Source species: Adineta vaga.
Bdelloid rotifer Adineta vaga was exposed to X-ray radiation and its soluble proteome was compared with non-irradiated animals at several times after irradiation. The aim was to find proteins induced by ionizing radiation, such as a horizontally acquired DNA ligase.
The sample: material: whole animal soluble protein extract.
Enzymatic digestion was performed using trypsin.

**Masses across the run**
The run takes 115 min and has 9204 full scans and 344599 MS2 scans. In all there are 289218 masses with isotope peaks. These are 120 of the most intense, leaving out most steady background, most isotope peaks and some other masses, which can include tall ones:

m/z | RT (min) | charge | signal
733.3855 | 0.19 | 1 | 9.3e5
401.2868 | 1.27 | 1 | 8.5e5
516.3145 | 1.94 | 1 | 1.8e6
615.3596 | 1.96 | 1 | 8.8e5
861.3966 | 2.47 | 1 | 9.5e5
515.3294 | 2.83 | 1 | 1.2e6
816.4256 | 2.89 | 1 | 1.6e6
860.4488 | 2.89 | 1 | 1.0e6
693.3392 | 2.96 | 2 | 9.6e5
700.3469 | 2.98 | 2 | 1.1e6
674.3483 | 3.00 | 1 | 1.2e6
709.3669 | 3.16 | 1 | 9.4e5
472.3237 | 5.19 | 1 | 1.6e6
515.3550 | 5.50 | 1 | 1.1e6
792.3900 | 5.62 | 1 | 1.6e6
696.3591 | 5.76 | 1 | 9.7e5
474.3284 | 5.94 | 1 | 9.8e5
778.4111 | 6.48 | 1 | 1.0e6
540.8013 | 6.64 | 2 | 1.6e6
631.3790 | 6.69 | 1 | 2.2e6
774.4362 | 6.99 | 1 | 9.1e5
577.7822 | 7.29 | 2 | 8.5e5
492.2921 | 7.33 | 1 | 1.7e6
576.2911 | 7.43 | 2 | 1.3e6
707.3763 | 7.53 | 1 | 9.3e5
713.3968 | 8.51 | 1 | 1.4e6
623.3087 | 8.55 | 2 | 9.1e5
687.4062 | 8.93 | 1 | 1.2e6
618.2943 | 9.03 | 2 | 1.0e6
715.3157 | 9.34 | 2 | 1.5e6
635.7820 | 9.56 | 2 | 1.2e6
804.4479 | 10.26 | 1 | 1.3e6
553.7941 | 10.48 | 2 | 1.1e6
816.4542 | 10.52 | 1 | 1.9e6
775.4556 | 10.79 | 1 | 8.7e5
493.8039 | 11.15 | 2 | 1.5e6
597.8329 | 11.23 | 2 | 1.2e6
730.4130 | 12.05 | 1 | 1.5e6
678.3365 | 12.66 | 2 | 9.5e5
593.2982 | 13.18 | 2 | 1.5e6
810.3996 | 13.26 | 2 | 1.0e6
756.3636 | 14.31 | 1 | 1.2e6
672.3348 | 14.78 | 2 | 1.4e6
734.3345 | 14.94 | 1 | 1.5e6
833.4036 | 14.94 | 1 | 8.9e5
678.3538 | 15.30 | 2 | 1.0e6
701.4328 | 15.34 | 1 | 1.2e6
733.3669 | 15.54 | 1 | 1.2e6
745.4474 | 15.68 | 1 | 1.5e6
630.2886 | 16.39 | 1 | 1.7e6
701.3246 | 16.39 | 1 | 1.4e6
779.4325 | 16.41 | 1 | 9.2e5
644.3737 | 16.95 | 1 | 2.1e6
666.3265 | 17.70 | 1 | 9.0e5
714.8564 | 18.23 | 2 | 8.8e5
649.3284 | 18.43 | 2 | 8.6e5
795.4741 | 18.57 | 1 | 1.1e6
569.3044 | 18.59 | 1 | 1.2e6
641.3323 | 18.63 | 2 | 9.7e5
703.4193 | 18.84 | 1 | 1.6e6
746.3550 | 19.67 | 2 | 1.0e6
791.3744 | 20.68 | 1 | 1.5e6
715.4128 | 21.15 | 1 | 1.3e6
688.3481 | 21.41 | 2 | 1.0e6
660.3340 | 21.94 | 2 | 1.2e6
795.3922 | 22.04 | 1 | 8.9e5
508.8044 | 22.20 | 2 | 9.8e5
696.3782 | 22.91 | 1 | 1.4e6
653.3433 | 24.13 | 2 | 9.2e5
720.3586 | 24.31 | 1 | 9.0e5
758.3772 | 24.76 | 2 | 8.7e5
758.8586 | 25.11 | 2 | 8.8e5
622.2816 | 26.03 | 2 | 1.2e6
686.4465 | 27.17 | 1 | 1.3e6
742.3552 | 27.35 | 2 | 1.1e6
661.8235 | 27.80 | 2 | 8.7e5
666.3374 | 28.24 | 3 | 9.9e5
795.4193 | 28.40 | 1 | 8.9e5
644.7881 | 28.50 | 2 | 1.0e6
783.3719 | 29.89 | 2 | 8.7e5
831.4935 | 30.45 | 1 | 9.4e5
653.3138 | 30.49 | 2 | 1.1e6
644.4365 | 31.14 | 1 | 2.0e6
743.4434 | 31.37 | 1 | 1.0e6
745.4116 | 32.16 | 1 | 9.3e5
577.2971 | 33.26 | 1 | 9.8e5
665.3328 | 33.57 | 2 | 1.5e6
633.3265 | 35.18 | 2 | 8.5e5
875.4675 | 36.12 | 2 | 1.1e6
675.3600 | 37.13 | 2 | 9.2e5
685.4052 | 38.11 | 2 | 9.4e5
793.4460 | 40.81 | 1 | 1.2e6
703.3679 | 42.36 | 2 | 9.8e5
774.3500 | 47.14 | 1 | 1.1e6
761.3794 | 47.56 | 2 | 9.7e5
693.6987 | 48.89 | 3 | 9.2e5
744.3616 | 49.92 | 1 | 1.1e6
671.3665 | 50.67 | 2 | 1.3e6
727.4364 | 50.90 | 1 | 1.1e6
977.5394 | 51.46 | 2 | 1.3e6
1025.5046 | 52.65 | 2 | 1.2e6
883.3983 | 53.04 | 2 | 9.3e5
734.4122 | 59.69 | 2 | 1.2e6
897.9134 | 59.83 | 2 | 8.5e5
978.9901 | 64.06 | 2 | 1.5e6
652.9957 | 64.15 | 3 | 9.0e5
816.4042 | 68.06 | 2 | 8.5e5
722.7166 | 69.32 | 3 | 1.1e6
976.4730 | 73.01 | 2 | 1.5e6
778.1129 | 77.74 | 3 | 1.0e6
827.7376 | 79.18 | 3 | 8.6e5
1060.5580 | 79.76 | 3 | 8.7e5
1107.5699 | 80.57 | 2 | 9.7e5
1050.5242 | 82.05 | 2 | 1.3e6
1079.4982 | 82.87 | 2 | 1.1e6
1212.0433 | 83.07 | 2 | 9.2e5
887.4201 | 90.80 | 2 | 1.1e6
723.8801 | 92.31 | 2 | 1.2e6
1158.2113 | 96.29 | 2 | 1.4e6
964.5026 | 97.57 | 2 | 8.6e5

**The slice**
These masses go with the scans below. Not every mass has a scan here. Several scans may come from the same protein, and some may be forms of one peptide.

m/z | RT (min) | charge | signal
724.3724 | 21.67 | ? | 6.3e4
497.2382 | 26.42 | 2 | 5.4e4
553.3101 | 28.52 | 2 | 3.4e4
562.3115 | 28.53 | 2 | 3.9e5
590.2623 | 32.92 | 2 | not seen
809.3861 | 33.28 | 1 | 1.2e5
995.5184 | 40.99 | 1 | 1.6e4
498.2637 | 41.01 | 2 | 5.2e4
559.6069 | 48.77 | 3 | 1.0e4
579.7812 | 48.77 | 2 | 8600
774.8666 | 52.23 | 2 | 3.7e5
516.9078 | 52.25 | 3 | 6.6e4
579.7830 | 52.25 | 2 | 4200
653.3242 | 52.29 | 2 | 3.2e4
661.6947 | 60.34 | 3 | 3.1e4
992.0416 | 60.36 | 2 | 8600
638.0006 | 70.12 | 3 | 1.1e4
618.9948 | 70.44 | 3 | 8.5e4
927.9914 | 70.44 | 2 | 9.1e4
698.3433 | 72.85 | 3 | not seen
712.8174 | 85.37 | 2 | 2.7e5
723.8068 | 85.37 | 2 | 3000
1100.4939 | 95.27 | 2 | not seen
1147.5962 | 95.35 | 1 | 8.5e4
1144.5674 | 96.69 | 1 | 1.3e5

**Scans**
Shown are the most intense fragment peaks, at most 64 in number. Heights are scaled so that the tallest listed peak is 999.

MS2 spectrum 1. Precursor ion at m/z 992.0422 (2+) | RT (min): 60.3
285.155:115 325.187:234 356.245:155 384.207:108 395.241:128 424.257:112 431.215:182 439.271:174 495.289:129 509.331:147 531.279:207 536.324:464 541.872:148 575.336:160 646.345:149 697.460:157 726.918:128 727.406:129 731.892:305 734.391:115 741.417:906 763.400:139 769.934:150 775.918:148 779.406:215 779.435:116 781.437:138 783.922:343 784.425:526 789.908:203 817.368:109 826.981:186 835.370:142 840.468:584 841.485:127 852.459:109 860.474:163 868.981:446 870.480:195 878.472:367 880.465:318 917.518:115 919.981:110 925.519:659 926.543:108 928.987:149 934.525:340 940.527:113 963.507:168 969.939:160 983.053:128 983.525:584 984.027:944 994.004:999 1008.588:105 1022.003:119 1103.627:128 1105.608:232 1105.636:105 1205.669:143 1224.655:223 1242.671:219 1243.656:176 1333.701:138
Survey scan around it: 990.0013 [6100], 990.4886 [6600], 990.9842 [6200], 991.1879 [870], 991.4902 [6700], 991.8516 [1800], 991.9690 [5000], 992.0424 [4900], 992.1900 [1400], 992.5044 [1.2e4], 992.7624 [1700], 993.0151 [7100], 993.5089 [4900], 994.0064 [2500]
Leading candidate: KFFLNETPKHPLNLGLD - 0.99
Peak labels:
* 285.155 = NLG internal
* 325.187 = PLN internal
* 395.241 = a3+
* 531.279 = y5+
* 536.324 = b4+
* 726.918 = b12++
* 741.417 = y7+
* 779.406 = b6+
* 783.922 = b13++
* 784.425 = b13++ iso1
* 840.468 = b14++
* 852.459 = a7+
* 860.474 = y8-H2O+
* 868.981 = b15++
* 878.472 = y8+
* 880.465 = b7+
* 925.519 = b16++
* 983.053 = precursor-H2O++
* 983.525 = precursor-NH3++
* 984.027 = precursor-NH3++ iso1
* 1103.627 = y10+
* 1105.608 = b9+
* 1224.655 = b10-H2O+
* 1242.671 = b10+
* 1333.701 = y12+

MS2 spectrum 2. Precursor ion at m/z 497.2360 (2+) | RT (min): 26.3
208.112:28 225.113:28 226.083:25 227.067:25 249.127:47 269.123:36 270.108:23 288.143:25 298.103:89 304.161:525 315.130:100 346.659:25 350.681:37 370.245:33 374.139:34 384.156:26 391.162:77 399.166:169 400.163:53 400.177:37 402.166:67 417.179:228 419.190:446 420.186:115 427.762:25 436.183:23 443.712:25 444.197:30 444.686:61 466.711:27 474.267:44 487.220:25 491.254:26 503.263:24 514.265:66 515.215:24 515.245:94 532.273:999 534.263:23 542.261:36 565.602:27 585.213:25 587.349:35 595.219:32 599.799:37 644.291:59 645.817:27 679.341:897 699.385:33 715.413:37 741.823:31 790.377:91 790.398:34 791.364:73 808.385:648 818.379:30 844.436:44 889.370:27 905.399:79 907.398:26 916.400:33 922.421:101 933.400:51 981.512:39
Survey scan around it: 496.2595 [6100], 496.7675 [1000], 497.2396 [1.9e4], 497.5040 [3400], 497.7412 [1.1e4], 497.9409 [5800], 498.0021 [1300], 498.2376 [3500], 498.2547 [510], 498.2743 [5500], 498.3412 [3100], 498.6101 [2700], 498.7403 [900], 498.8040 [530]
Leading candidate: ANEFLDER - 0.99
Peak labels:
* 298.103 = b3-NH3+
* 304.161 = y2+
* 315.130 = b3+
* 391.162 = NEF internal
* 402.166 = y3-NH3+
* 419.190 = y3+
* 514.265 = y4-H2O+
* 515.245 = y4-NH3+
* 532.273 = y4+
* 679.341 = y5+
* 790.377 = y6-H2O+
* 791.364 = y6-NH3+
* 808.385 = y6+
* 905.399 = y7-NH3+
* 922.421 = y7+

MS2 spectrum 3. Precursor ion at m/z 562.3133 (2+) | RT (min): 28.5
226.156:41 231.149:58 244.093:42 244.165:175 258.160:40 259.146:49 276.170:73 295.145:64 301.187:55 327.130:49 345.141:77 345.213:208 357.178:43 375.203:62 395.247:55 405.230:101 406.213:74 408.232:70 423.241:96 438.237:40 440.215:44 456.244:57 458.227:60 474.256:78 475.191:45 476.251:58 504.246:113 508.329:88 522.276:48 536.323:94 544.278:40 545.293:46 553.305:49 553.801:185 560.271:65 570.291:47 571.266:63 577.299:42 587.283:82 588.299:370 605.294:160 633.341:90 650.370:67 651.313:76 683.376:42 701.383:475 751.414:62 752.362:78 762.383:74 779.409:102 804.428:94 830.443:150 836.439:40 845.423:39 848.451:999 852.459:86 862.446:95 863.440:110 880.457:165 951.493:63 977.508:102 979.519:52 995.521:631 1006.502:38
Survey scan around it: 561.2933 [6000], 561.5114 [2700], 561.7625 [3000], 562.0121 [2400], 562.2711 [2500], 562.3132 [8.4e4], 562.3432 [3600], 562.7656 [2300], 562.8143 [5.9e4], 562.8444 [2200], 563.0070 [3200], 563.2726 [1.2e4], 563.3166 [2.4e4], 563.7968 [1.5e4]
Compared with scan 1, the neutral mass is about 859.46 Da lighter. The peaks in common include scan 1's b4+, b6+ and b7+. Shifted by that mass: scan 1's y10+ to 244.165 (y2+ here).
Leading candidate: KFFLNETPK - 0.99
Peak labels:
* 226.156 = y2-H2O+
* 244.093 = NE internal
* 244.165 = y2+
* 258.160 = b2-H2O+
* 259.146 = b2-NH3+
* 276.170 = b2+
* 295.145 = FF internal
* 327.130 = NET-H2O internal
* 345.141 = NET internal
* 345.213 = y3+
* 357.178 = LNE internal
* 375.203 = FLN internal
* 395.247 = a3+
* 405.230 = b3-H2O+
* 406.213 = b3-NH3+
* 423.241 = b3+
* 456.244 = y4-H2O+
* 458.227 = LNET internal
* 474.256 = y4+
* 504.246 = FLNE internal
* 508.329 = a4+
* 536.323 = b4+
* 553.305 = precursor-H2O++
* 553.801 = precursor-NH3++
* 570.291 = y5-H2O+
* 588.299 = y5+
* 633.341 = b5-NH3+
* 650.370 = b5+
* 683.376 = y6-H2O+
* 701.383 = y6+
* 751.414 = a6+
* 762.383 = b6-NH3+
* 779.409 = b6+
* 830.443 = y7-H2O+
* 848.451 = y7+
* 852.459 = a7+
* 862.446 = b7-H2O+
* 880.457 = b7+
* 977.508 = b8+
* 995.521 = y8+

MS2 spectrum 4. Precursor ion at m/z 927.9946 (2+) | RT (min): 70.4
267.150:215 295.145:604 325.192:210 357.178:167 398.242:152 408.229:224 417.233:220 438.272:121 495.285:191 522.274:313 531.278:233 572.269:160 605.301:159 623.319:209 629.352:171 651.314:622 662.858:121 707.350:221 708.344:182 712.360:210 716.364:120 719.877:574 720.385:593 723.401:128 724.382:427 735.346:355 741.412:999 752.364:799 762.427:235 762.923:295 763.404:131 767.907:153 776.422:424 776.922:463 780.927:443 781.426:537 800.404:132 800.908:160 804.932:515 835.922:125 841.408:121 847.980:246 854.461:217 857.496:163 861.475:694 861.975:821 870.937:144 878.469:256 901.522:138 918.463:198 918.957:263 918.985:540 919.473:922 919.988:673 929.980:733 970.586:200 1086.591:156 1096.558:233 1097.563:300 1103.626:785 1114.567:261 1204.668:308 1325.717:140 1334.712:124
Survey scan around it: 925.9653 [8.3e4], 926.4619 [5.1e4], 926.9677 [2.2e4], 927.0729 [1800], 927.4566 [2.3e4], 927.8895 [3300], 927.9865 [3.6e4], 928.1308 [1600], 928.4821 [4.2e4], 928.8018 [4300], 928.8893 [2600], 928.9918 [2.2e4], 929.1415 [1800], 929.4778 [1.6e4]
Relative to scan 1, this peptide measures about 128.10 Da lighter. The peaks in common include scan 1's y5+, y7+, y8+ and y10+. Moved by the same mass, divided by the ion's charge: that scan's b4+ to 408.229 (b3+ here), b6+ to 651.314 (b5+ here), b7+ to 752.364 (b6+ here), b10+ to 1114.567 (b9+ here), b12++ to 662.858 (b11++ here).
Leading candidate: FFLNETPKHPLNLGLD - 0.99
Peak labels:
* 267.150 = a2+
* 295.145 = b2+
* 357.178 = LNE internal
* 398.242 = LNLG internal
* 408.229 = b3+
* 417.233 = y4+
* 438.272 = PLNL internal
* 522.274 = b4+
* 531.278 = y5+
* 623.319 = a5+
* 651.314 = b5+
* 662.858 = b11++
* 719.877 = b12++
* 720.385 = b12++ iso1
* 723.401 = y7-H2O+
* 724.382 = y13++
* 735.346 = b6-NH3+
* 741.412 = y7+
* 752.364 = b6+
* 767.907 = b13-NH3++
* 776.422 = b13++
* 776.922 = b13++ iso1
* 780.927 = y14++
* 781.426 = y14++ iso1
* 804.932 = b14++
* 854.461 = y15++
* 861.475 = b15++
* 861.975 = b15++ iso1
* 878.469 = y8+
* 918.985 = precursor-H2O++
* 919.473 = precursor-NH3++
* 1086.591 = y10-NH3+
* 1096.558 = b9-H2O+
* 1097.563 = b9-H2O+ iso1
* 1103.626 = y10+
* 1114.567 = b9+
* 1204.668 = y11+

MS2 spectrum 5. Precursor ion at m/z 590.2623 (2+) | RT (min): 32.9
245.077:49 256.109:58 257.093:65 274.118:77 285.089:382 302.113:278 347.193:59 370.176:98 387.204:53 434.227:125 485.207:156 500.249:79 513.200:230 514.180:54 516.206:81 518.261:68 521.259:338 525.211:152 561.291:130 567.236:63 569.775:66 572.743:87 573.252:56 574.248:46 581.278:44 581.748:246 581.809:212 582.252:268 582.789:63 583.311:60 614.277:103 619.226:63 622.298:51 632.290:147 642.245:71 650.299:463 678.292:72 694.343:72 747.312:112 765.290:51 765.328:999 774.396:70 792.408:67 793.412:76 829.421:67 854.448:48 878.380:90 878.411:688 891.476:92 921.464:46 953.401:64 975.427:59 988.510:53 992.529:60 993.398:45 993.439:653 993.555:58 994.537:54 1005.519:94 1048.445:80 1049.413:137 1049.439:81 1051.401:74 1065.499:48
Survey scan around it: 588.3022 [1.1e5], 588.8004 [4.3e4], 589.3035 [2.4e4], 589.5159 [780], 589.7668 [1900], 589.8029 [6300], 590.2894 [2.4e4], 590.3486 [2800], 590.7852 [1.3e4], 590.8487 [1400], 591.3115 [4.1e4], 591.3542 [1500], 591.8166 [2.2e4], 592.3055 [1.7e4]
Leading candidate: WDIDESSAEK - 0.99
Peak labels:
* 245.077 = DE internal
* 274.118 = a2+
* 302.113 = b2+
* 347.193 = y3+
* 387.204 = a3+
* 434.227 = y4+
* 521.259 = y5+
* 581.748 = precursor-NH3++
* 582.252 = precursor-NH3++ iso1
* 632.290 = y6-H2O+
* 650.299 = y6+
* 747.312 = y7-H2O+
* 765.328 = y7+
* 878.411 = y8+
* 975.427 = y9-H2O+
* 993.439 = y9+

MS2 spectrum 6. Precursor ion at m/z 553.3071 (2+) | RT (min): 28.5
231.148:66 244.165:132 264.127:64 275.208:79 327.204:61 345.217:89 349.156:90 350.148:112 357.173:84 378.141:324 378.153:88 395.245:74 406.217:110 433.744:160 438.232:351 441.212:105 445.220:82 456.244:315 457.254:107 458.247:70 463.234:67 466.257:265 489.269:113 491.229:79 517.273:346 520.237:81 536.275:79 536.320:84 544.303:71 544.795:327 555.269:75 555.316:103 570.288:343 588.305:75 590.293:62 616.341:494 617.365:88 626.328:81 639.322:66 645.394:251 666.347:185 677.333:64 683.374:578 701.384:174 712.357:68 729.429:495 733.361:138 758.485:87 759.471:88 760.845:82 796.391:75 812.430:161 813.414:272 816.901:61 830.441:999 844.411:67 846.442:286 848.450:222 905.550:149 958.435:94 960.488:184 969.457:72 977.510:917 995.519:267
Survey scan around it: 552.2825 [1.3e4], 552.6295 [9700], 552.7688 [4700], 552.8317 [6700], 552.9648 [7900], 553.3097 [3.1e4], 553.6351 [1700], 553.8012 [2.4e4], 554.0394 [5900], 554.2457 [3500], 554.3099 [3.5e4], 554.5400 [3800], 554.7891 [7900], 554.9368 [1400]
Leading candidate: no confident match

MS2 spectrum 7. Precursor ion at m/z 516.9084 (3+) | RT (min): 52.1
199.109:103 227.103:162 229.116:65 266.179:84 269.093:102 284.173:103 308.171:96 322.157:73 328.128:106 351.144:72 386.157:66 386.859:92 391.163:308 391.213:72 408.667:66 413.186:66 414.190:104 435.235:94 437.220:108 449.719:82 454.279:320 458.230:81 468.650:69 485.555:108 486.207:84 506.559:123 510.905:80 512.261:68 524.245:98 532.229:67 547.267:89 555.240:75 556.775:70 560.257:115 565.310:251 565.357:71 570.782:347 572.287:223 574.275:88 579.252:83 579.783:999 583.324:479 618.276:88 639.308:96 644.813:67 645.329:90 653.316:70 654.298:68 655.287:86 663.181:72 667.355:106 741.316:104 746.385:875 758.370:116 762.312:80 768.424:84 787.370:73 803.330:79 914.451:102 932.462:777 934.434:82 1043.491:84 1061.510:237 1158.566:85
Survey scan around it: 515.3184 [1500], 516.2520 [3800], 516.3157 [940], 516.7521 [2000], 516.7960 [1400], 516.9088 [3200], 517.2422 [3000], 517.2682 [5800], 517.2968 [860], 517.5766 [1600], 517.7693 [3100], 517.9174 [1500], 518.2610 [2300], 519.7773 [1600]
Leading candidate: NEFPEWYEGLHK - 0.99
Peak labels:
* 199.109 = PE-CO internal
* 227.103 = PE internal
* 284.173 = y2+
* 308.171 = GLH internal
* 386.859 = y9+++
* 391.163 = b3+
* 413.186 = PEW internal
* 454.279 = y4+
* 458.230 = y7-NH3++
* 510.905 = precursor-H2O+++
* 565.310 = y5-H2O+
* 570.782 = y9-H2O++
* 579.783 = y9++
* 583.324 = y5+
* 644.813 = y10-NH3++
* 653.316 = y10++
* 746.385 = y6+
* 762.312 = PEWYEG internal
* 803.330 = b6+
* 914.451 = y7-H2O+
* 932.462 = y7+
* 1043.491 = y8-H2O+
* 1061.510 = y8+
* 1158.566 = y9+

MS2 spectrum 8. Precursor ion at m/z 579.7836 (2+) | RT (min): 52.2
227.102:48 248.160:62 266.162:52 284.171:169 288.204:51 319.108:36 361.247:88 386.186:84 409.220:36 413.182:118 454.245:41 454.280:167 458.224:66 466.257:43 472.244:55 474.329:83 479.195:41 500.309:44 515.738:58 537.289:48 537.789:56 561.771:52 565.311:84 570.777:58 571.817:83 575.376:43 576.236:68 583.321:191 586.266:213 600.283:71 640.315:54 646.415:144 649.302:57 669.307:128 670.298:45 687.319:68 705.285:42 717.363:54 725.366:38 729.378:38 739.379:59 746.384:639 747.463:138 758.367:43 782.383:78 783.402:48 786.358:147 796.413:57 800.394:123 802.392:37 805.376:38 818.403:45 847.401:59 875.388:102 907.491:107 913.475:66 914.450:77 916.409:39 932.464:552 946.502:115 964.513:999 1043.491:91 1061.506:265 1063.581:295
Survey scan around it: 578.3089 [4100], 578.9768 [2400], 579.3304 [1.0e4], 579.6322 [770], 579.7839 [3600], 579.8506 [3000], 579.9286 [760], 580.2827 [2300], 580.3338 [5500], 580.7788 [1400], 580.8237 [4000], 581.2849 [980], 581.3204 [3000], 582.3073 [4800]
Against scan 7, the neutral mass is about 390.15 Da lighter. The two peak together, so the shorter may have broken off the longer in the ion source. Shared peaks include that scan's y2+, y4+, y5+, y6+, y7+ and y8+. Moved by the same mass: scan 7's b6+ to 413.182 (b3+ here).
Leading candidate: PEWYEGLHK - 0.99
Peak labels:
* 227.102 = b2+
* 266.162 = y2-H2O+
* 284.171 = y2+
* 413.182 = b3+
* 454.280 = y4+
* 458.224 = y7-NH3++
* 479.195 = EWY internal
* 565.311 = y5-H2O+
* 570.777 = precursor-H2O++
* 576.236 = b4+
* 583.321 = y5+
* 705.285 = b5+
* 746.384 = y6+
* 847.401 = a7+
* 875.388 = b7+
* 914.450 = y7-H2O+
* 932.464 = y7+
* 1043.491 = y8-H2O+
* 1061.506 = y8+

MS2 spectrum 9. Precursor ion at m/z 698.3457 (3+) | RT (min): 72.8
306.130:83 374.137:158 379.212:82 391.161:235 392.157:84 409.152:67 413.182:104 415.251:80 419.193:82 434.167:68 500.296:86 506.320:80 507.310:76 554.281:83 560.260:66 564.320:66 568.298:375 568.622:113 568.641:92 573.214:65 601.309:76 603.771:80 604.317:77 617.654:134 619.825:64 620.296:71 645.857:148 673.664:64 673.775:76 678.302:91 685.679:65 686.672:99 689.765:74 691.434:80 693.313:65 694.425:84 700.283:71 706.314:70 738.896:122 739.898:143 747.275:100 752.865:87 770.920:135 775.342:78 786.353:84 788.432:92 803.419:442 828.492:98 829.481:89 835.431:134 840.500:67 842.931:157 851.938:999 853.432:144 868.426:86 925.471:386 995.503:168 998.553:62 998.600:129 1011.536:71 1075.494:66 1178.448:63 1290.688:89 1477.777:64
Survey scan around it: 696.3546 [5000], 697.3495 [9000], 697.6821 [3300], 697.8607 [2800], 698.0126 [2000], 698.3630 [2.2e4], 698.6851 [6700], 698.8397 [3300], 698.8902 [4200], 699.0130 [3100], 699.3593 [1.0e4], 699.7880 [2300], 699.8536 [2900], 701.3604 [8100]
Relative to scan 7, this peptide measures about 544.31 Da heavier. Recurring here: that scan's b3+. Moved by the same mass, divided by the ion's charge: scan 7's y2+ to 828.492 (y6+ here), y4+ to 998.600 (y8+ here), y6+ to 1290.688 (y10+ here), y9++ to 851.938 (y13++ here), y9+++ to 568.298 (y13+++ here).
Leading candidate: NEFPEWYEGLHK(+57.02)ALFR - 0.70
Peak labels:
* 374.137 = b3-NH3+
* 391.161 = b3+
* 413.182 = PEW internal
* 506.320 = y4+
* 507.310 = LHK(+57.02)A internal
* 564.320 = y9++
* 568.298 = y13+++
* 645.857 = y10++
* 691.434 = y5+
* 738.896 = y11++
* 803.419 = y12++
* 828.492 = y6+
* 842.931 = y13-H2O++
* 851.938 = y13++
* 925.471 = y14++
* 998.600 = y8+
* 1290.688 = y10+

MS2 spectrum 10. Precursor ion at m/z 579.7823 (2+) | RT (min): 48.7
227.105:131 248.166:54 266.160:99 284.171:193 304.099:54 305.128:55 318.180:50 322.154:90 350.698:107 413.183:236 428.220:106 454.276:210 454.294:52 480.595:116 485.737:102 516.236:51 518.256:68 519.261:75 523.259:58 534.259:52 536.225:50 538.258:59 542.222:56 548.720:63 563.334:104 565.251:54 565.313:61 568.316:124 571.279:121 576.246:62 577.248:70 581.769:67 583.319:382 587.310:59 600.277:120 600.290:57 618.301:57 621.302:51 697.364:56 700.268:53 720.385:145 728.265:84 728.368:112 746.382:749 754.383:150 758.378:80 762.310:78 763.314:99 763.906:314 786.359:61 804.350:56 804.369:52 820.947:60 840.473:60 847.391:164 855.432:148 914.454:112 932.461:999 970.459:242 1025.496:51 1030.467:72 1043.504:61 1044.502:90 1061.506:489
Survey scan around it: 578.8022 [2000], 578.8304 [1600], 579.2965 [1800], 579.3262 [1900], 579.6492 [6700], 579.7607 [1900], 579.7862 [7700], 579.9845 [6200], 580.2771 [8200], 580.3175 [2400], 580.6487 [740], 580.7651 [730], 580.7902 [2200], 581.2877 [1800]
The same precursor as scan 8, but 3 min earlier. Recurring here: that scan's b3+, b4+, y2+, y4+, y5+, y6+, y7+ and y8+.
Leading candidate: PEWYEGLHK - 0.99
Peak labels:
* 227.105 = b2+
* 266.160 = y2-H2O+
* 284.171 = y2+
* 413.183 = b3+
* 454.276 = y4+
* 565.313 = y5-H2O+
* 576.246 = b4+
* 583.319 = y5+
* 728.368 = y6-H2O+
* 746.382 = y6+
* 762.310 = b6+
* 914.454 = y7-H2O+
* 932.461 = y7+
* 1043.504 = y8-H2O+
* 1061.506 = y8+

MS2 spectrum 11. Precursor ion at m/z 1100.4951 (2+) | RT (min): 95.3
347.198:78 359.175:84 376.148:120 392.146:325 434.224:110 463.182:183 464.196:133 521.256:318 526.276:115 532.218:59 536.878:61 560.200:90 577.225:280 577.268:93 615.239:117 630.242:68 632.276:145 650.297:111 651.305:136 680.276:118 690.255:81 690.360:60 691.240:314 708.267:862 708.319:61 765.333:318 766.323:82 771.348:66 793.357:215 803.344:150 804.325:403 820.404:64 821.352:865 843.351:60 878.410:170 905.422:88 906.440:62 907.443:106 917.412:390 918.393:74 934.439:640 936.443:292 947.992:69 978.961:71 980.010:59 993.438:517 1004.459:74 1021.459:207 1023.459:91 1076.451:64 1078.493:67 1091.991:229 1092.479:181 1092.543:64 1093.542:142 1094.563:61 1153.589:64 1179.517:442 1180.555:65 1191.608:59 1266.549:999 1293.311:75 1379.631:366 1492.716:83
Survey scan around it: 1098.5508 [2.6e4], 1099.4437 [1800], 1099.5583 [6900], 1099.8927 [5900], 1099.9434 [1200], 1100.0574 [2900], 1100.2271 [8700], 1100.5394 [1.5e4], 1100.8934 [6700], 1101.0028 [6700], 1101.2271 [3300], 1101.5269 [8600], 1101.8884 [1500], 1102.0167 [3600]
Against scan 5, this peptide measures about 1020.47 Da heavier. Recurring here: that scan's y4+, y5+, y6+, y7+, y8+ and y9+.
Leading candidate: DEFANMLISWDIDESSAEK - 0.99
Peak labels:
* 359.175 = NML internal
* 392.146 = b3+
* 434.224 = y4+
* 463.182 = b4+
* 464.196 = FANM internal
* 521.256 = y5+
* 560.200 = b5-NH3+
* 577.225 = b5+
* 650.297 = y6+
* 690.255 = b6-H2O+
* 691.240 = b6-NH3+
* 708.267 = b6+
* 765.333 = y7+
* 793.357 = a7+
* 803.344 = b7-H2O+
* 804.325 = b7-NH3+
* 821.352 = b7+
* 878.410 = y8+
* 906.440 = a8+
* 917.412 = b8-NH3+
* 934.439 = b8+
* 993.438 = y9+
* 1021.459 = b9+
* 1179.517 = y10+
* 1266.549 = y11+
* 1379.631 = y12+
* 1492.716 = y13+

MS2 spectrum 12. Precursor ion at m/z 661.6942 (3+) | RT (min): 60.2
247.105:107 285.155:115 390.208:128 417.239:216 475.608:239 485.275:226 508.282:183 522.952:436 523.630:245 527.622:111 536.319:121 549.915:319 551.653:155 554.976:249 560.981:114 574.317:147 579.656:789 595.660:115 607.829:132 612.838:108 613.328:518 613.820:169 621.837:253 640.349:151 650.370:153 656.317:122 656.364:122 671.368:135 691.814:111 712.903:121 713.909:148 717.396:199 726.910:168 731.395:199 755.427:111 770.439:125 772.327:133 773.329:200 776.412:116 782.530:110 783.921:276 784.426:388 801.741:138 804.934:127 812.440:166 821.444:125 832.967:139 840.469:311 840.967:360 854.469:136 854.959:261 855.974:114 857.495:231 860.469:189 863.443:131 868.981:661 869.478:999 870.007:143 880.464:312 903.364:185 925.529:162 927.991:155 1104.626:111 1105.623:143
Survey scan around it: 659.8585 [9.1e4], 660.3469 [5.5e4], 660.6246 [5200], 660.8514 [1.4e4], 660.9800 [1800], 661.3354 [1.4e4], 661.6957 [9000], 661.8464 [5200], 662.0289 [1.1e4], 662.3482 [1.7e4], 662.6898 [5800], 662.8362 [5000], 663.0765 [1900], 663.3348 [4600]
Same neutral mass as scan 1, at another charge and at about the same time. Shared peaks include that scan's b4+, b7+, b9+, b12++, b13++, b14++, b15++ and b16++.
Leading candidate: KFFLNETPKHPLNLGLD - 0.99
Peak labels:
* 285.155 = NLG internal
* 390.208 = b6++
* 417.239 = y4+
* 536.319 = b4+
* 612.838 = b10-H2O++
* 613.328 = b10-NH3++
* 621.837 = b10++
* 650.370 = b5+
* 726.910 = b12++
* 783.921 = b13++
* 784.426 = b13++ iso1
* 840.469 = b14++
* 840.967 = b14++ iso1
* 854.469 = y15++
* 860.469 = y8-H2O+
* 863.443 = b7-NH3+
* 868.981 = b15++
* 869.478 = b15++ iso1
* 880.464 = b7+
* 925.529 = b16++
* 927.991 = y16++
* 1105.623 = b9+

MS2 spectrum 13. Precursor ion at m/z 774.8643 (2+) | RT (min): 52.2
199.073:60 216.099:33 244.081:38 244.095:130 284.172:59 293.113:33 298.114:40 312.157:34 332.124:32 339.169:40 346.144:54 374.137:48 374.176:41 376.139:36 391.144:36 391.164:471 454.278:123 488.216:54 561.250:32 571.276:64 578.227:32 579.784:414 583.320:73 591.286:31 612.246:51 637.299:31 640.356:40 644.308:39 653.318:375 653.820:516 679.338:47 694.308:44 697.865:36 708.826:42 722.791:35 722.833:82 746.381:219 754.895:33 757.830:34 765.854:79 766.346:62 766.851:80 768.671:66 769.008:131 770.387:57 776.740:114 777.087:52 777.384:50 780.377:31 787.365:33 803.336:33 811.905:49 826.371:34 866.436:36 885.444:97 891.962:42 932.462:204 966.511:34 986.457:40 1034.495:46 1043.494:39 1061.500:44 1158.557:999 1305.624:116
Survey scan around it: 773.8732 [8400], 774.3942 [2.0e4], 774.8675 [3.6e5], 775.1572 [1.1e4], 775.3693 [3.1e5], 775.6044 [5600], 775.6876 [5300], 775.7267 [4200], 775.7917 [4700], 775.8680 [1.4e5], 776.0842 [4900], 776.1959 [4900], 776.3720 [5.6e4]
Same neutral mass as scan 7, at another charge and at about the same time. The peaks in common include scan 7's y4+, y5+, y6+, y7+, y8+, y9+, y9++ and y10++.
Leading candidate: NEFPEWYEGLHK - 0.99
Peak labels:
* 216.099 = a2+
* 244.095 = b2+
* 284.172 = y2+
* 293.113 = YE internal
* 374.137 = b3-NH3+
* 391.164 = b3+
* 454.278 = y4+
* 488.216 = b4+
* 571.276 = y9-NH3++
* 579.784 = y9++
* 583.320 = y5+
* 644.308 = y10-H2O++
* 653.318 = y10++
* 653.820 = y10++ iso1
* 708.826 = y11-H2O++
* 746.381 = y6+
* 765.854 = precursor-H2O++
* 766.346 = precursor-NH3++
* 766.851 = precursor-NH3++ iso1
* 803.336 = b6+
* 932.462 = y7+
* 1043.494 = y8-H2O+
* 1061.500 = y8+
* 1158.557 = y9+
* 1305.624 = y10+

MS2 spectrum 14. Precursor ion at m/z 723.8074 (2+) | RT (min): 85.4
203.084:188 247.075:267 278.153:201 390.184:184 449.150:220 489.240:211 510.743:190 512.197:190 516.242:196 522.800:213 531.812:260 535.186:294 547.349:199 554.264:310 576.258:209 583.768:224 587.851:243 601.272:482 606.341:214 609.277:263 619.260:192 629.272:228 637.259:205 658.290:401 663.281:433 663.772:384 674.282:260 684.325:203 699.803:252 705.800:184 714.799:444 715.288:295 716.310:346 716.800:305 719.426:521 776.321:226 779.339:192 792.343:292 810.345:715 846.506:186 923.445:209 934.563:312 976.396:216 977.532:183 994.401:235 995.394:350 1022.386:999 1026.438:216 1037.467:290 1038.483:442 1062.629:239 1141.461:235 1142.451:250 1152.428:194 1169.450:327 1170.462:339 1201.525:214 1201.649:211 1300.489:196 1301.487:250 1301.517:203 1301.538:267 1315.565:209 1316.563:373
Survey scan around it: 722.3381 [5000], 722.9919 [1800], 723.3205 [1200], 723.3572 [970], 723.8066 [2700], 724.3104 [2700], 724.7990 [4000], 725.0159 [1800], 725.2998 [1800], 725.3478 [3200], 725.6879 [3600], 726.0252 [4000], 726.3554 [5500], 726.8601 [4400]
Leading candidate: MDYNLFSEFMK with a sodium ion in place of a proton (+21.982 Da); the site is not settled - 0.90
Peak labels:
* 247.075 = b2+
* 278.153 = y2+
* 576.258 = y4+
* 619.260 = b5-H2O+
* 637.259 = b5+
* 658.290 = y10++
* 663.281 = y5+
* 714.799 = precursor-H2O++
* 715.288 = precursor-NH3++
* 792.343 = y6-H2O+
* 810.345 = y6+
* 923.445 = y7+
* 1022.386 = b8+
* 1037.467 = y8+
* 1141.461 = a9+
* 1152.428 = b9-NH3+
* 1169.450 = b9+
* 1170.462 = b9+ iso1
* 1300.489 = b10+
* 1301.487 = b10+ iso1
* 1315.565 = y10+

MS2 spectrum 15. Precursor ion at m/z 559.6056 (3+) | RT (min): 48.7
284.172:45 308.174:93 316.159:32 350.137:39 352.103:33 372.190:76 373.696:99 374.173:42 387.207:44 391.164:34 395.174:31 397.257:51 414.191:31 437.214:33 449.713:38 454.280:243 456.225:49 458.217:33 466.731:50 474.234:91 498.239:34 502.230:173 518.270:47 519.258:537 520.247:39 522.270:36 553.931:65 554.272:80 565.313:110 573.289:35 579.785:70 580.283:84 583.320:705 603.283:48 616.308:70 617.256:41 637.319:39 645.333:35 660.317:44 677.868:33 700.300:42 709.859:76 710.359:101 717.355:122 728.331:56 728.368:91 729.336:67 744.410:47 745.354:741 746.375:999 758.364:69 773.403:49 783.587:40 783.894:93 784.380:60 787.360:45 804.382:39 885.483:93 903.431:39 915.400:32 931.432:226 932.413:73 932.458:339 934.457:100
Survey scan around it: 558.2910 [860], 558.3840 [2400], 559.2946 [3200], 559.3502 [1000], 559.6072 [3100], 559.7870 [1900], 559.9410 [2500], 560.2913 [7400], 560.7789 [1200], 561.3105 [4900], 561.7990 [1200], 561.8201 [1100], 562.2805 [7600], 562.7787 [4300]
Relative to scan 13, the neutral mass is about 128.08 Da heavier. The peaks in common include that scan's y2+, y4+, y5+, y6+, y7+ and y9++. Shifted by that mass: that scan's b4+ to 616.308 (b5+ here), b6+ to 931.432 (b7+ here).
Leading candidate: KNEFPEWYEGLHK - 0.99
Peak labels:
* 284.172 = y2+
* 308.174 = GLH internal
* 350.137 = YEG internal
* 372.190 = b3+
* 373.696 = y6++
* 374.173 = EFP internal
* 391.164 = NEF internal
* 397.257 = y3+
* 437.214 = EGLH internal
* 454.280 = y4+
* 458.217 = y7-NH3++
* 466.731 = y7++
* 502.230 = b4-NH3+
* 519.258 = b4+
* 553.931 = precursor-NH3+++
* 565.313 = y5-H2O+
* 579.785 = y9++
* 580.283 = y9++ iso1
* 583.320 = y5+
* 616.308 = b5+
* 717.355 = a6+
* 728.331 = b6-NH3+
* 728.368 = y6-H2O+
* 745.354 = b6+
* 746.375 = y6+
* 931.432 = b7+
* 932.458 = y7+

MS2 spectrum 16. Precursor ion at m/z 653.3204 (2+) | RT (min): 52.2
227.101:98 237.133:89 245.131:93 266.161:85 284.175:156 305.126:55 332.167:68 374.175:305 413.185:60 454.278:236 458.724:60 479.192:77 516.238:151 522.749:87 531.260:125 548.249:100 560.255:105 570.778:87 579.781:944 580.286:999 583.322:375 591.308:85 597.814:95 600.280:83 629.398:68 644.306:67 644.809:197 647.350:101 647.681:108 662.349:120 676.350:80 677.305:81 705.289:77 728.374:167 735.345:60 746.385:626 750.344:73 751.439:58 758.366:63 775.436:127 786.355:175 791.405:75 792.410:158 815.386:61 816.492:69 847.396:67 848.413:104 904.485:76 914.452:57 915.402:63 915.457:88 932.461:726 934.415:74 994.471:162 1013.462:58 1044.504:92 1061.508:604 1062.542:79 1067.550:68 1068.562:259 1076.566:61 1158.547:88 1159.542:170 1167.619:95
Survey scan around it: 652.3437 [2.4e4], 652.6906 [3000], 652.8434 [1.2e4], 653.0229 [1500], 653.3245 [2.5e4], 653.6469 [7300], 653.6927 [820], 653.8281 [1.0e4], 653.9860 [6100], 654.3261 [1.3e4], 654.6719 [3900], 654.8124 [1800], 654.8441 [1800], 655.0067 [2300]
Relative to scan 8, this peptide measures about 147.07 Da heavier. The peaks in common include scan 8's y2+, y4+, y5+, y6+, y7+ and y8+. Moved by the same mass: that scan's b2+ to 374.175 (b3+ here), b3+ to 560.255 (b4+ here).
Leading candidate: FPEWYEGLHK - 0.99
Peak labels:
* 227.101 = PE internal
* 245.131 = b2+
* 266.161 = y2-H2O+
* 284.175 = y2+
* 374.175 = b3+
* 413.185 = PEW internal
* 454.278 = y4+
* 479.192 = EWY internal
* 522.749 = y8-NH3++
* 531.260 = y8++
* 560.255 = b4+
* 570.778 = y9-H2O++
* 579.781 = y9++
* 580.286 = y9++ iso1
* 583.322 = y5+
* 644.306 = precursor-H2O++
* 644.809 = precursor-NH3++
* 705.289 = b5-H2O+
* 728.374 = y6-H2O+
* 746.385 = y6+
* 914.452 = y7-H2O+
* 932.461 = y7+
* 1061.508 = y8+
* 1158.547 = y9+
* 1159.542 = b9+

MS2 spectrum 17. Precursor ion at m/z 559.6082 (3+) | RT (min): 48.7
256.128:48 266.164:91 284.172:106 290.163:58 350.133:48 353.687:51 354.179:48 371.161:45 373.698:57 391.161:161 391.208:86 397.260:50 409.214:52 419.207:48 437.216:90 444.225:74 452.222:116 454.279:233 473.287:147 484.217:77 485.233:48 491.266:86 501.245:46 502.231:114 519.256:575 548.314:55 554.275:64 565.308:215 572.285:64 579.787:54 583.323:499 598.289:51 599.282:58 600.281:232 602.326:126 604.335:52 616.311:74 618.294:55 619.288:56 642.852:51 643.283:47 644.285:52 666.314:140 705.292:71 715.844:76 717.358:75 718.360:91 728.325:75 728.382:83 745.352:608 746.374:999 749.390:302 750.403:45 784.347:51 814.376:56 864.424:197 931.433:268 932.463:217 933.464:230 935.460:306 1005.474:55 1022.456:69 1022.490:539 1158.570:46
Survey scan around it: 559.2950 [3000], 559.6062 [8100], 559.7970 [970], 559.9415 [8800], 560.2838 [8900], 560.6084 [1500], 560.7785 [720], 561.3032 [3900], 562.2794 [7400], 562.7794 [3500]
The same precursor as scan 15 and at about the same time. The peaks in common include that scan's y2+, y3+, y4+, y5+, y6+, y6++, y7+ and y9++.
Leading candidate: KNEFPEWYEGLHK - 0.99
Peak labels:
* 266.164 = y2-H2O+
* 284.172 = y2+
* 350.133 = YEG internal
* 354.179 = b3-H2O+
* 373.698 = y6++
* 391.161 = NEF internal
* 397.260 = y3+
* 437.216 = EGLH internal
* 454.279 = y4+
* 491.266 = a4+
* 501.245 = b4-H2O+
* 502.231 = b4-NH3+
* 519.256 = b4+
* 565.308 = y5-H2O+
* 579.787 = y9++
* 583.323 = y5+
* 598.289 = b5-H2O+
* 599.282 = b5-NH3+
* 616.311 = b5+
* 705.292 = PEWYE internal
* 717.358 = a6+
* 728.325 = b6-NH3+
* 728.382 = y6-H2O+
* 745.352 = b6+
* 746.374 = y6+
* 931.433 = b7+
* 932.463 = y7+
* 933.464 = y7+ iso1
* 1158.570 = y9+

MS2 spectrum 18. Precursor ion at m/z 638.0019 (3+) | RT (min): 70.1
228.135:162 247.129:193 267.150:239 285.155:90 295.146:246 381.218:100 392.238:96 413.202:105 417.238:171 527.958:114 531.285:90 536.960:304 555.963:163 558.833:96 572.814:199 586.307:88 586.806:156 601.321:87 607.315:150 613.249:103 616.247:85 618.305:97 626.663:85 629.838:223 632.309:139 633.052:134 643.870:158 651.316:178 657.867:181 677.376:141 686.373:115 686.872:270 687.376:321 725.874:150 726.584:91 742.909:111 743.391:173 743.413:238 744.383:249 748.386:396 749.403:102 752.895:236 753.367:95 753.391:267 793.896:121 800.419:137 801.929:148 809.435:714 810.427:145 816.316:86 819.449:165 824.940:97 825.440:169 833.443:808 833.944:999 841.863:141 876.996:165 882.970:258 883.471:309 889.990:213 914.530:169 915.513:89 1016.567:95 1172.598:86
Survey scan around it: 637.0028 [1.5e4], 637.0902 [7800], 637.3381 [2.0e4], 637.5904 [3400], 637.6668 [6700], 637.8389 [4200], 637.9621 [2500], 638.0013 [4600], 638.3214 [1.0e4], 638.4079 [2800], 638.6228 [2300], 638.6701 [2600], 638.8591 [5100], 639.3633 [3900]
Compared with scan 4, this peptide measures about 57.01 Da heavier. Shared peaks include scan 4's b2+, b5+, y4+ and y5+. Moved by the same mass, divided by the ion's charge: scan 4's b12++ to 748.386, b14++ to 833.443, b15++ to 889.990, y13++ to 752.895, y14++ to 809.435.
Leading candidate: FFLNETPK(+57.02)HPLNLGLD - 0.50; alternatively FFLNETPKH(+57.02)PLNLGLD - 0.20
Positional isomers that this scan does not fully resolve.
Peak labels for the first candidate:
* 247.129 = y2+
* 267.150 = a2+
* 285.155 = NLG internal
* 295.146 = b2+
* 417.238 = y4+
* 531.285 = y5+
* 586.307 = b9++
* 651.316 = b5+
* 686.872 = y12-H2O++
* 687.376 = y12-H2O++ iso1
* 744.383 = y13-NH3++
* 748.386 = b12++
* 752.895 = y13++
* 753.391 = y13++ iso1
* 800.419 = y14-H2O++
* 809.435 = y14++
* 824.940 = b14-NH3++
* 825.440 = b14-NH3++ iso1
* 833.443 = b14++
* 833.944 = b14++ iso1
* 882.970 = y15++
* 883.471 = y15++ iso1
* 889.990 = b15++

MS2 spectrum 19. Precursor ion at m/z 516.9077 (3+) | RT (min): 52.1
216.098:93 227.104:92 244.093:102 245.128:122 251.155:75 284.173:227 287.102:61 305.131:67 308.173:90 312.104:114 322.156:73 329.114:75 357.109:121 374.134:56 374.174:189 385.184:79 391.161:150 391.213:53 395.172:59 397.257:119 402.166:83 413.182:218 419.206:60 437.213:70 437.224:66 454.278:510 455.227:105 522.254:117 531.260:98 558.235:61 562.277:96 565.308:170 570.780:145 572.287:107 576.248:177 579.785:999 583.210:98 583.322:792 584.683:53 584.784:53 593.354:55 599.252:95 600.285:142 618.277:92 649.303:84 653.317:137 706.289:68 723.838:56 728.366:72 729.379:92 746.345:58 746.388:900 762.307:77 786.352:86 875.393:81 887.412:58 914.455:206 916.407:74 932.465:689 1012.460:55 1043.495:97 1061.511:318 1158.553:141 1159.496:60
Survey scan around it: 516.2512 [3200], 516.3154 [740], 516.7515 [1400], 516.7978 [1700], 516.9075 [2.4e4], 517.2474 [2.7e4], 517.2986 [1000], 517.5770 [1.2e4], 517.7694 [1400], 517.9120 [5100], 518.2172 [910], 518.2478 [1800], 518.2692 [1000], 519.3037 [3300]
Same precursor as scan 7 and at about the same time. The peaks in common include that scan's y4+, y5+, y6+, y7+, y8+, y9+, y9++ and y10++.
Leading candidate: NEFPEWYEGLHK - 0.99
Peak labels:
* 216.098 = a2+
* 227.104 = PE internal
* 244.093 = b2+
* 245.128 = FP internal
* 284.173 = y2+
* 308.173 = GLH internal
* 374.134 = b3-NH3+
* 374.174 = EFP internal
* 391.161 = b3+
* 395.172 = PEW-H2O internal
* 397.257 = y3+
* 413.182 = PEW internal
* 437.213 = EGLH internal
* 454.278 = y4+
* 522.254 = y8-H2O++
* 531.260 = y8++
* 565.308 = y5-H2O+
* 570.780 = y9-H2O++
* 576.248 = PEWY internal
* 579.785 = y9++
* 583.322 = y5+
* 599.252 = b5-H2O+
* 653.317 = y10++
* 728.366 = y6-H2O+
* 746.388 = y6+
* 762.307 = PEWYEG internal
* 914.455 = y7-H2O+
* 932.465 = y7+
* 1043.495 = y8-H2O+
* 1061.511 = y8+
* 1158.553 = y9+

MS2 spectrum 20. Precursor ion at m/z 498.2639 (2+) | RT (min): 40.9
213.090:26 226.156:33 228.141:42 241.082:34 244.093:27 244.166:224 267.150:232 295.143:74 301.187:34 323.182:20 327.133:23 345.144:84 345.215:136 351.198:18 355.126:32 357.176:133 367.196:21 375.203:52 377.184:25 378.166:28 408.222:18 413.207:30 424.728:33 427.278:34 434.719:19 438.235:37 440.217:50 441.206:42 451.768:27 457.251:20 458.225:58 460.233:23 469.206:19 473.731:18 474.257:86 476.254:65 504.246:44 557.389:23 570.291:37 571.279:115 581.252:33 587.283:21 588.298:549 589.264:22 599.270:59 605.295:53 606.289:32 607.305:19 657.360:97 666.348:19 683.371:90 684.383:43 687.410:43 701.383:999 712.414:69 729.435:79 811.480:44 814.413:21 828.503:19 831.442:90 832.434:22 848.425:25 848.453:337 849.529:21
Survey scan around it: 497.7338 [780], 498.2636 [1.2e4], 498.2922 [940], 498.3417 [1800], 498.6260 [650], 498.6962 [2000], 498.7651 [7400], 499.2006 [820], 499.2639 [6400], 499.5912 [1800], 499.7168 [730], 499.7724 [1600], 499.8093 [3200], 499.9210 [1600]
Compared with scan 3, the neutral mass is about 128.10 Da lighter. Recurring here: scan 3's y2+, y3+, y4+, y5+, y6+ and y7+. Moved by the same mass: scan 3's b3+ to 295.143 (b2+ here), b4+ to 408.222 (b3+ here).
Leading candidate: FFLNETPK - 0.99
Peak labels:
* 226.156 = y2-H2O+
* 244.093 = NE internal
* 244.166 = y2+
* 267.150 = a2+
* 295.143 = b2+
* 345.215 = y3+
* 351.198 = y6++
* 357.176 = LNE internal
* 375.203 = FLN internal
* 408.222 = b3+
* 424.728 = y7++
* 458.225 = LNET internal
* 474.257 = y4+
* 504.246 = FLNE internal
* 570.291 = y5-H2O+
* 571.279 = y5-NH3+
* 588.298 = y5+
* 683.371 = y6-H2O+
* 701.383 = y6+
* 848.453 = y7+

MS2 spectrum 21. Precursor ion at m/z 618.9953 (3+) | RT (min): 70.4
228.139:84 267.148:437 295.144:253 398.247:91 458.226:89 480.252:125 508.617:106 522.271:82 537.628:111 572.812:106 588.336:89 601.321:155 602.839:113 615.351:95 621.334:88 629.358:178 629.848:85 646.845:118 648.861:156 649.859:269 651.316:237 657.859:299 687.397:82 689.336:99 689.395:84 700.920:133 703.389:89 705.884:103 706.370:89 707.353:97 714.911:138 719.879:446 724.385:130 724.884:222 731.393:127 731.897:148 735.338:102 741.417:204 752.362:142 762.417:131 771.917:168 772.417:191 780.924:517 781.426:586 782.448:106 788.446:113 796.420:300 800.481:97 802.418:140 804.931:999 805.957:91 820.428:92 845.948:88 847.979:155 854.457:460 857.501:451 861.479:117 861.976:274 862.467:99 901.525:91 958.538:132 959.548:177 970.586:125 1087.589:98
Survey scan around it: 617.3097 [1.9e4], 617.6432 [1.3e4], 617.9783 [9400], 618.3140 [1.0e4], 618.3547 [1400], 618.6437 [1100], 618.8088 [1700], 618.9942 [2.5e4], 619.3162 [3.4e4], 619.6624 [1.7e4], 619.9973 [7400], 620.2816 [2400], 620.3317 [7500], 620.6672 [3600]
The same neutral mass as scan 4, in a different charge state and at about the same time. The peaks in common include scan 4's b6+, b12++, b14++, b15++, y7+, y13++, y14++ and y15++.
Leading candidate: FFLNETPKHPLNLGLD - 0.99
Peak labels:
* 267.148 = a2+
* 295.144 = b2+
* 458.226 = LNET internal
* 480.252 = b8-H2O++
* 522.271 = b4+
* 602.839 = y11++
* 651.316 = b5+
* 687.397 = PKHPLN internal
* 719.879 = b12++
* 724.385 = y13++
* 724.884 = y13++ iso1
* 735.338 = b6-NH3+
* 741.417 = y7+
* 752.362 = b6+
* 771.917 = y14-H2O++
* 772.417 = y14-NH3++
* 780.924 = y14++
* 781.426 = y14++ iso1
* 796.420 = b14-NH3++
* 804.931 = b14++
* 845.948 = y15-NH3++
* 854.457 = y15++
* 861.479 = b15++

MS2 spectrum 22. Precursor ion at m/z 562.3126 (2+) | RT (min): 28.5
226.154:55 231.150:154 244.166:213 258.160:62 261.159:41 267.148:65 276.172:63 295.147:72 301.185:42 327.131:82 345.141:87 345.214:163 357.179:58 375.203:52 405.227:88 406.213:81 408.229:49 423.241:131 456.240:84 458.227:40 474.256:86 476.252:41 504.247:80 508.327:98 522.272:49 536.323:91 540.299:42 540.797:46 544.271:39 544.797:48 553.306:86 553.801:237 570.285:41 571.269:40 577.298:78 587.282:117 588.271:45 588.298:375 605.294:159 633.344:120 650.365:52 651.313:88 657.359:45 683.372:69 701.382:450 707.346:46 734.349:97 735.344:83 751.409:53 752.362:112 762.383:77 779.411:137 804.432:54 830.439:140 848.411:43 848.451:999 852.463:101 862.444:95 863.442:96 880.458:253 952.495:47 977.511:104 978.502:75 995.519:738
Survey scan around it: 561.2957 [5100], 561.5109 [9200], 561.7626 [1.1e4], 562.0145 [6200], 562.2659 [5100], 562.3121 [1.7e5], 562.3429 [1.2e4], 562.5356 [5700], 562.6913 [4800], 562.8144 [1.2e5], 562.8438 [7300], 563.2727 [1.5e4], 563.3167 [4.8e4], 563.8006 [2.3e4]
The same precursor as scan 3 and at about the same time. Shared peaks include scan 3's b8+, y2+, y3+, y4+, y5+, y6+, y7+ and y8+.
Leading candidate: KFFLNETPK - 0.99
Peak labels:
* 226.154 = y2-H2O+
* 244.166 = y2+
* 258.160 = b2-H2O+
* 261.159 = FL internal
* 276.172 = b2+
* 327.131 = NET-H2O internal
* 345.141 = NET internal
* 345.214 = y3+
* 357.179 = LNE internal
* 375.203 = FLN internal
* 405.227 = b3-H2O+
* 406.213 = b3-NH3+
* 408.229 = FFL internal
* 423.241 = b3+
* 458.227 = LNET internal
* 474.256 = y4+
* 504.247 = FLNE internal
* 508.327 = a4+
* 522.272 = FFLN internal
* 536.323 = b4+
* 553.306 = precursor-H2O++
* 553.801 = precursor-NH3++
* 570.285 = y5-H2O+
* 571.269 = y5-NH3+
* 588.298 = y5+
* 633.344 = b5-NH3+
* 650.365 = b5+
* 683.372 = y6-H2O+
* 701.382 = y6+
* 751.409 = a6+
* 762.383 = b6-NH3+
* 779.411 = b6+
* 830.439 = y7-H2O+
* 848.451 = y7+
* 852.463 = a7+
* 862.444 = b7-H2O+
* 863.442 = b7-H2O+ iso1
* 880.458 = b7+
* 977.511 = b8+
* 978.502 = y8-NH3+
* 995.519 = y8+

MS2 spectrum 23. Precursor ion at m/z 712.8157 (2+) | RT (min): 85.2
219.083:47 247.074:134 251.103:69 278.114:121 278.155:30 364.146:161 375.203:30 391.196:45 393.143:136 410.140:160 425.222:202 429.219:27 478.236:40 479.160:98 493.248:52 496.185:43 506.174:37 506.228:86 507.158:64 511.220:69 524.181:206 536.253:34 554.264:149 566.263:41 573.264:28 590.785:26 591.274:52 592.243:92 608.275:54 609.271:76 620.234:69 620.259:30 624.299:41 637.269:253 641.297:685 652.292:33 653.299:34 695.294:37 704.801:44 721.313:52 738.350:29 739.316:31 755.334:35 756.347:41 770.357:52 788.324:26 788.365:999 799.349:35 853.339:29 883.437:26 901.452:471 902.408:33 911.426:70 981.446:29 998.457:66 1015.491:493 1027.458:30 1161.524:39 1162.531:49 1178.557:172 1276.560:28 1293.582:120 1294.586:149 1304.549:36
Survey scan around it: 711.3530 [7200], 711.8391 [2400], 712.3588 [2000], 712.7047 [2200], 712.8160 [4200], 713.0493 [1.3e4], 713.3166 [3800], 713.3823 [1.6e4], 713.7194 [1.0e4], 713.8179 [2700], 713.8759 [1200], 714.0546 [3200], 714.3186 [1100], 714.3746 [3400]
Compared with scan 14, the neutral mass is about 21.98 Da lighter. Recurring here: scan 14's b2+, b5+ and y2+. Shifted by that mass: scan 14's y4+ to 554.264, y5+ to 641.297, y6+ to 788.365, y7+ to 901.452, y8+ to 1015.491.
Leading candidate: MDYNLFSEFMK - 0.99
Peak labels:
* 219.083 = a2+
* 247.074 = b2+
* 278.114 = YN internal
* 278.155 = y2+
* 375.203 = NLF internal
* 391.196 = YNL internal
* 393.143 = DYN internal
* 410.140 = b3+
* 425.222 = y3+
* 496.185 = a4+
* 506.174 = b4-H2O+
* 506.228 = DYNL internal
* 507.158 = b4-NH3+
* 511.220 = FSEF internal
* 524.181 = b4+
* 536.253 = y4-H2O+
* 554.264 = y4+
* 609.271 = a5+
* 620.234 = b5-NH3+
* 637.269 = b5+
* 641.297 = y5+
* 770.357 = y6-H2O+
* 788.365 = y6+
* 883.437 = y7-H2O+
* 901.452 = y7+
* 998.457 = y8-NH3+
* 1015.491 = y8+
* 1161.524 = y9-NH3+
* 1162.531 = y9-NH3+ iso1
* 1178.557 = y9+
* 1276.560 = y10-NH3+
* 1293.582 = y10+
* 1294.586 = y10+ iso1

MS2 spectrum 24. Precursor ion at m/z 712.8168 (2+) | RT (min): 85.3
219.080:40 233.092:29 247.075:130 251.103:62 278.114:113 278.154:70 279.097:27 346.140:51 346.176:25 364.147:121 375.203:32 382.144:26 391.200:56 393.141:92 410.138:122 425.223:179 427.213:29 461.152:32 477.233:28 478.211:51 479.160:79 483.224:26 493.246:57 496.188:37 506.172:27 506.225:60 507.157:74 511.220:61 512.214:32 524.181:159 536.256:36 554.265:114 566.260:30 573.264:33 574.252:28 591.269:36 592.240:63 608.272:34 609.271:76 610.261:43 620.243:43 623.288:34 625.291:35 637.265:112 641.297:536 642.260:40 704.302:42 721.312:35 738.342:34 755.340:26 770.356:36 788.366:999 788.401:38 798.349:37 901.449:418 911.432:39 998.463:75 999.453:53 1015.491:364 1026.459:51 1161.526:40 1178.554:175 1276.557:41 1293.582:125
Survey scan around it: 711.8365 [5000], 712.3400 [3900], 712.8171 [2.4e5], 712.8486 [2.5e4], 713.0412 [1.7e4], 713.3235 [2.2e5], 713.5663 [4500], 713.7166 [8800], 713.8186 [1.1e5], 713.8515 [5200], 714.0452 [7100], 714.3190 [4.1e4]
The same precursor as scan 23 and at about the same time. Recurring here: that scan's y3+, y4+, y5+, y6+, y7+, y8+, y9+ and y10+.
Leading candidate: MDYNLFSEFMK - 0.99
Peak labels:
* 219.080 = a2+
* 247.075 = b2+
* 251.103 = DY-CO internal
* 278.114 = YN internal
* 278.154 = y2+
* 279.097 = DY internal
* 375.203 = NLF internal
* 382.144 = a3+
* 391.200 = YNL internal
* 393.141 = DYN internal
* 410.138 = b3+
* 425.223 = y3+
* 477.233 = LFSE internal
* 496.188 = a4+
* 506.172 = b4-H2O+
* 506.225 = DYNL internal
* 507.157 = b4-NH3+
* 511.220 = FSEF internal
* 524.181 = b4+
* 536.256 = y4-H2O+
* 554.265 = y4+
* 609.271 = a5+
* 620.243 = b5-NH3+
* 623.288 = y5-H2O+
* 637.265 = b5+
* 641.297 = y5+
* 704.302 = precursor-NH3++
* 770.356 = y6-H2O+
* 788.366 = y6+
* 901.449 = y7+
* 998.463 = y8-NH3+
* 1015.491 = y8+
* 1161.526 = y9-NH3+
* 1178.554 = y9+
* 1276.557 = y10-NH3+
* 1293.582 = y10+

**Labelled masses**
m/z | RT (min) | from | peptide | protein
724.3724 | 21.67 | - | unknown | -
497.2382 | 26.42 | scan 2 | ANEFLDER | EF-hand domain-containing protein (A0A815IEC4)
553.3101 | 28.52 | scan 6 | unknown | -
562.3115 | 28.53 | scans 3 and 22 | KFFLNETPK | EF-hand domain-containing protein (A0A815IEC4)
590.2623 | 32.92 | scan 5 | WDIDESSAEK | EF-hand domain-containing protein (A0A815IEC4)
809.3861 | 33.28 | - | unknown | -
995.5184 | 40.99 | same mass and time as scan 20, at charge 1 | FFLNETPK | EF-hand domain-containing protein (A0A815IEC4)
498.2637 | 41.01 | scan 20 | FFLNETPK | EF-hand domain-containing protein (A0A815IEC4)
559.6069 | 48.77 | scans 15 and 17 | KNEFPEWYEGLHK | EF-hand domain-containing protein (A0A815IEC4)
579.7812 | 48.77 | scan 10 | PEWYEGLHK | EF-hand domain-containing protein (A0A815IEC4)
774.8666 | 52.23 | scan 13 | NEFPEWYEGLHK | EF-hand domain-containing protein (A0A815IEC4)
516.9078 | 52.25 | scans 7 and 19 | NEFPEWYEGLHK | EF-hand domain-containing protein (A0A815IEC4)
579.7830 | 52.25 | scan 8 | PEWYEGLHK | EF-hand domain-containing protein (A0A815IEC4)
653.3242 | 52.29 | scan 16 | FPEWYEGLHK | EF-hand domain-containing protein (A0A815IEC4)
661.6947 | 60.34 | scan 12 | KFFLNETPKHPLNLGLD | EF-hand domain-containing protein (A0A815IEC4)
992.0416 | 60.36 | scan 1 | KFFLNETPKHPLNLGLD | EF-hand domain-containing protein (A0A815IEC4)
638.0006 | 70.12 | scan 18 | FFLNETPK(+57.02)HPLNLGLD (uncertain) | EF-hand domain-containing protein (A0A815IEC4), if the peptide is right
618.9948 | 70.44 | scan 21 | FFLNETPKHPLNLGLD | EF-hand domain-containing protein (A0A815IEC4)
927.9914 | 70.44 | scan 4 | FFLNETPKHPLNLGLD | EF-hand domain-containing protein (A0A815IEC4)
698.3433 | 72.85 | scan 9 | NEFPEWYEGLHK(+57.02)ALFR (uncertain) | EF-hand domain-containing protein (A0A815IEC4), if the peptide is right
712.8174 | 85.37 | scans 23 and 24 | MDYNLFSEFMK | EF-hand domain-containing protein (A0A815IEC4)
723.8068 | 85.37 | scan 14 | MDYNLFSEFMK and a sodium ion in place of a proton (+21.982 Da), position not fixed by the fragments | EF-hand domain-containing protein (A0A815IEC4)
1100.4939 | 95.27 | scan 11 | DEFANMLISWDIDESSAEK | EF-hand domain-containing protein (A0A815IEC4)
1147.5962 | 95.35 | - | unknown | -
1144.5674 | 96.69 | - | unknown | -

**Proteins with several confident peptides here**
- Scans 1, 2, 3, 4, 5, 7, 8, 10, 11, 12, 13, 14, 15, 16, 17, 19, 20, 21, 22, 23 and 24: 12 peptides of EF-hand domain-containing protein (BJG266_LOCUS14676, A0A815IEC4, Adineta steineri). These scans cover residues 103-115, 120-127, 132-150 and 163-190 of its 190 residues. Scans 9 and 18 may belong here too.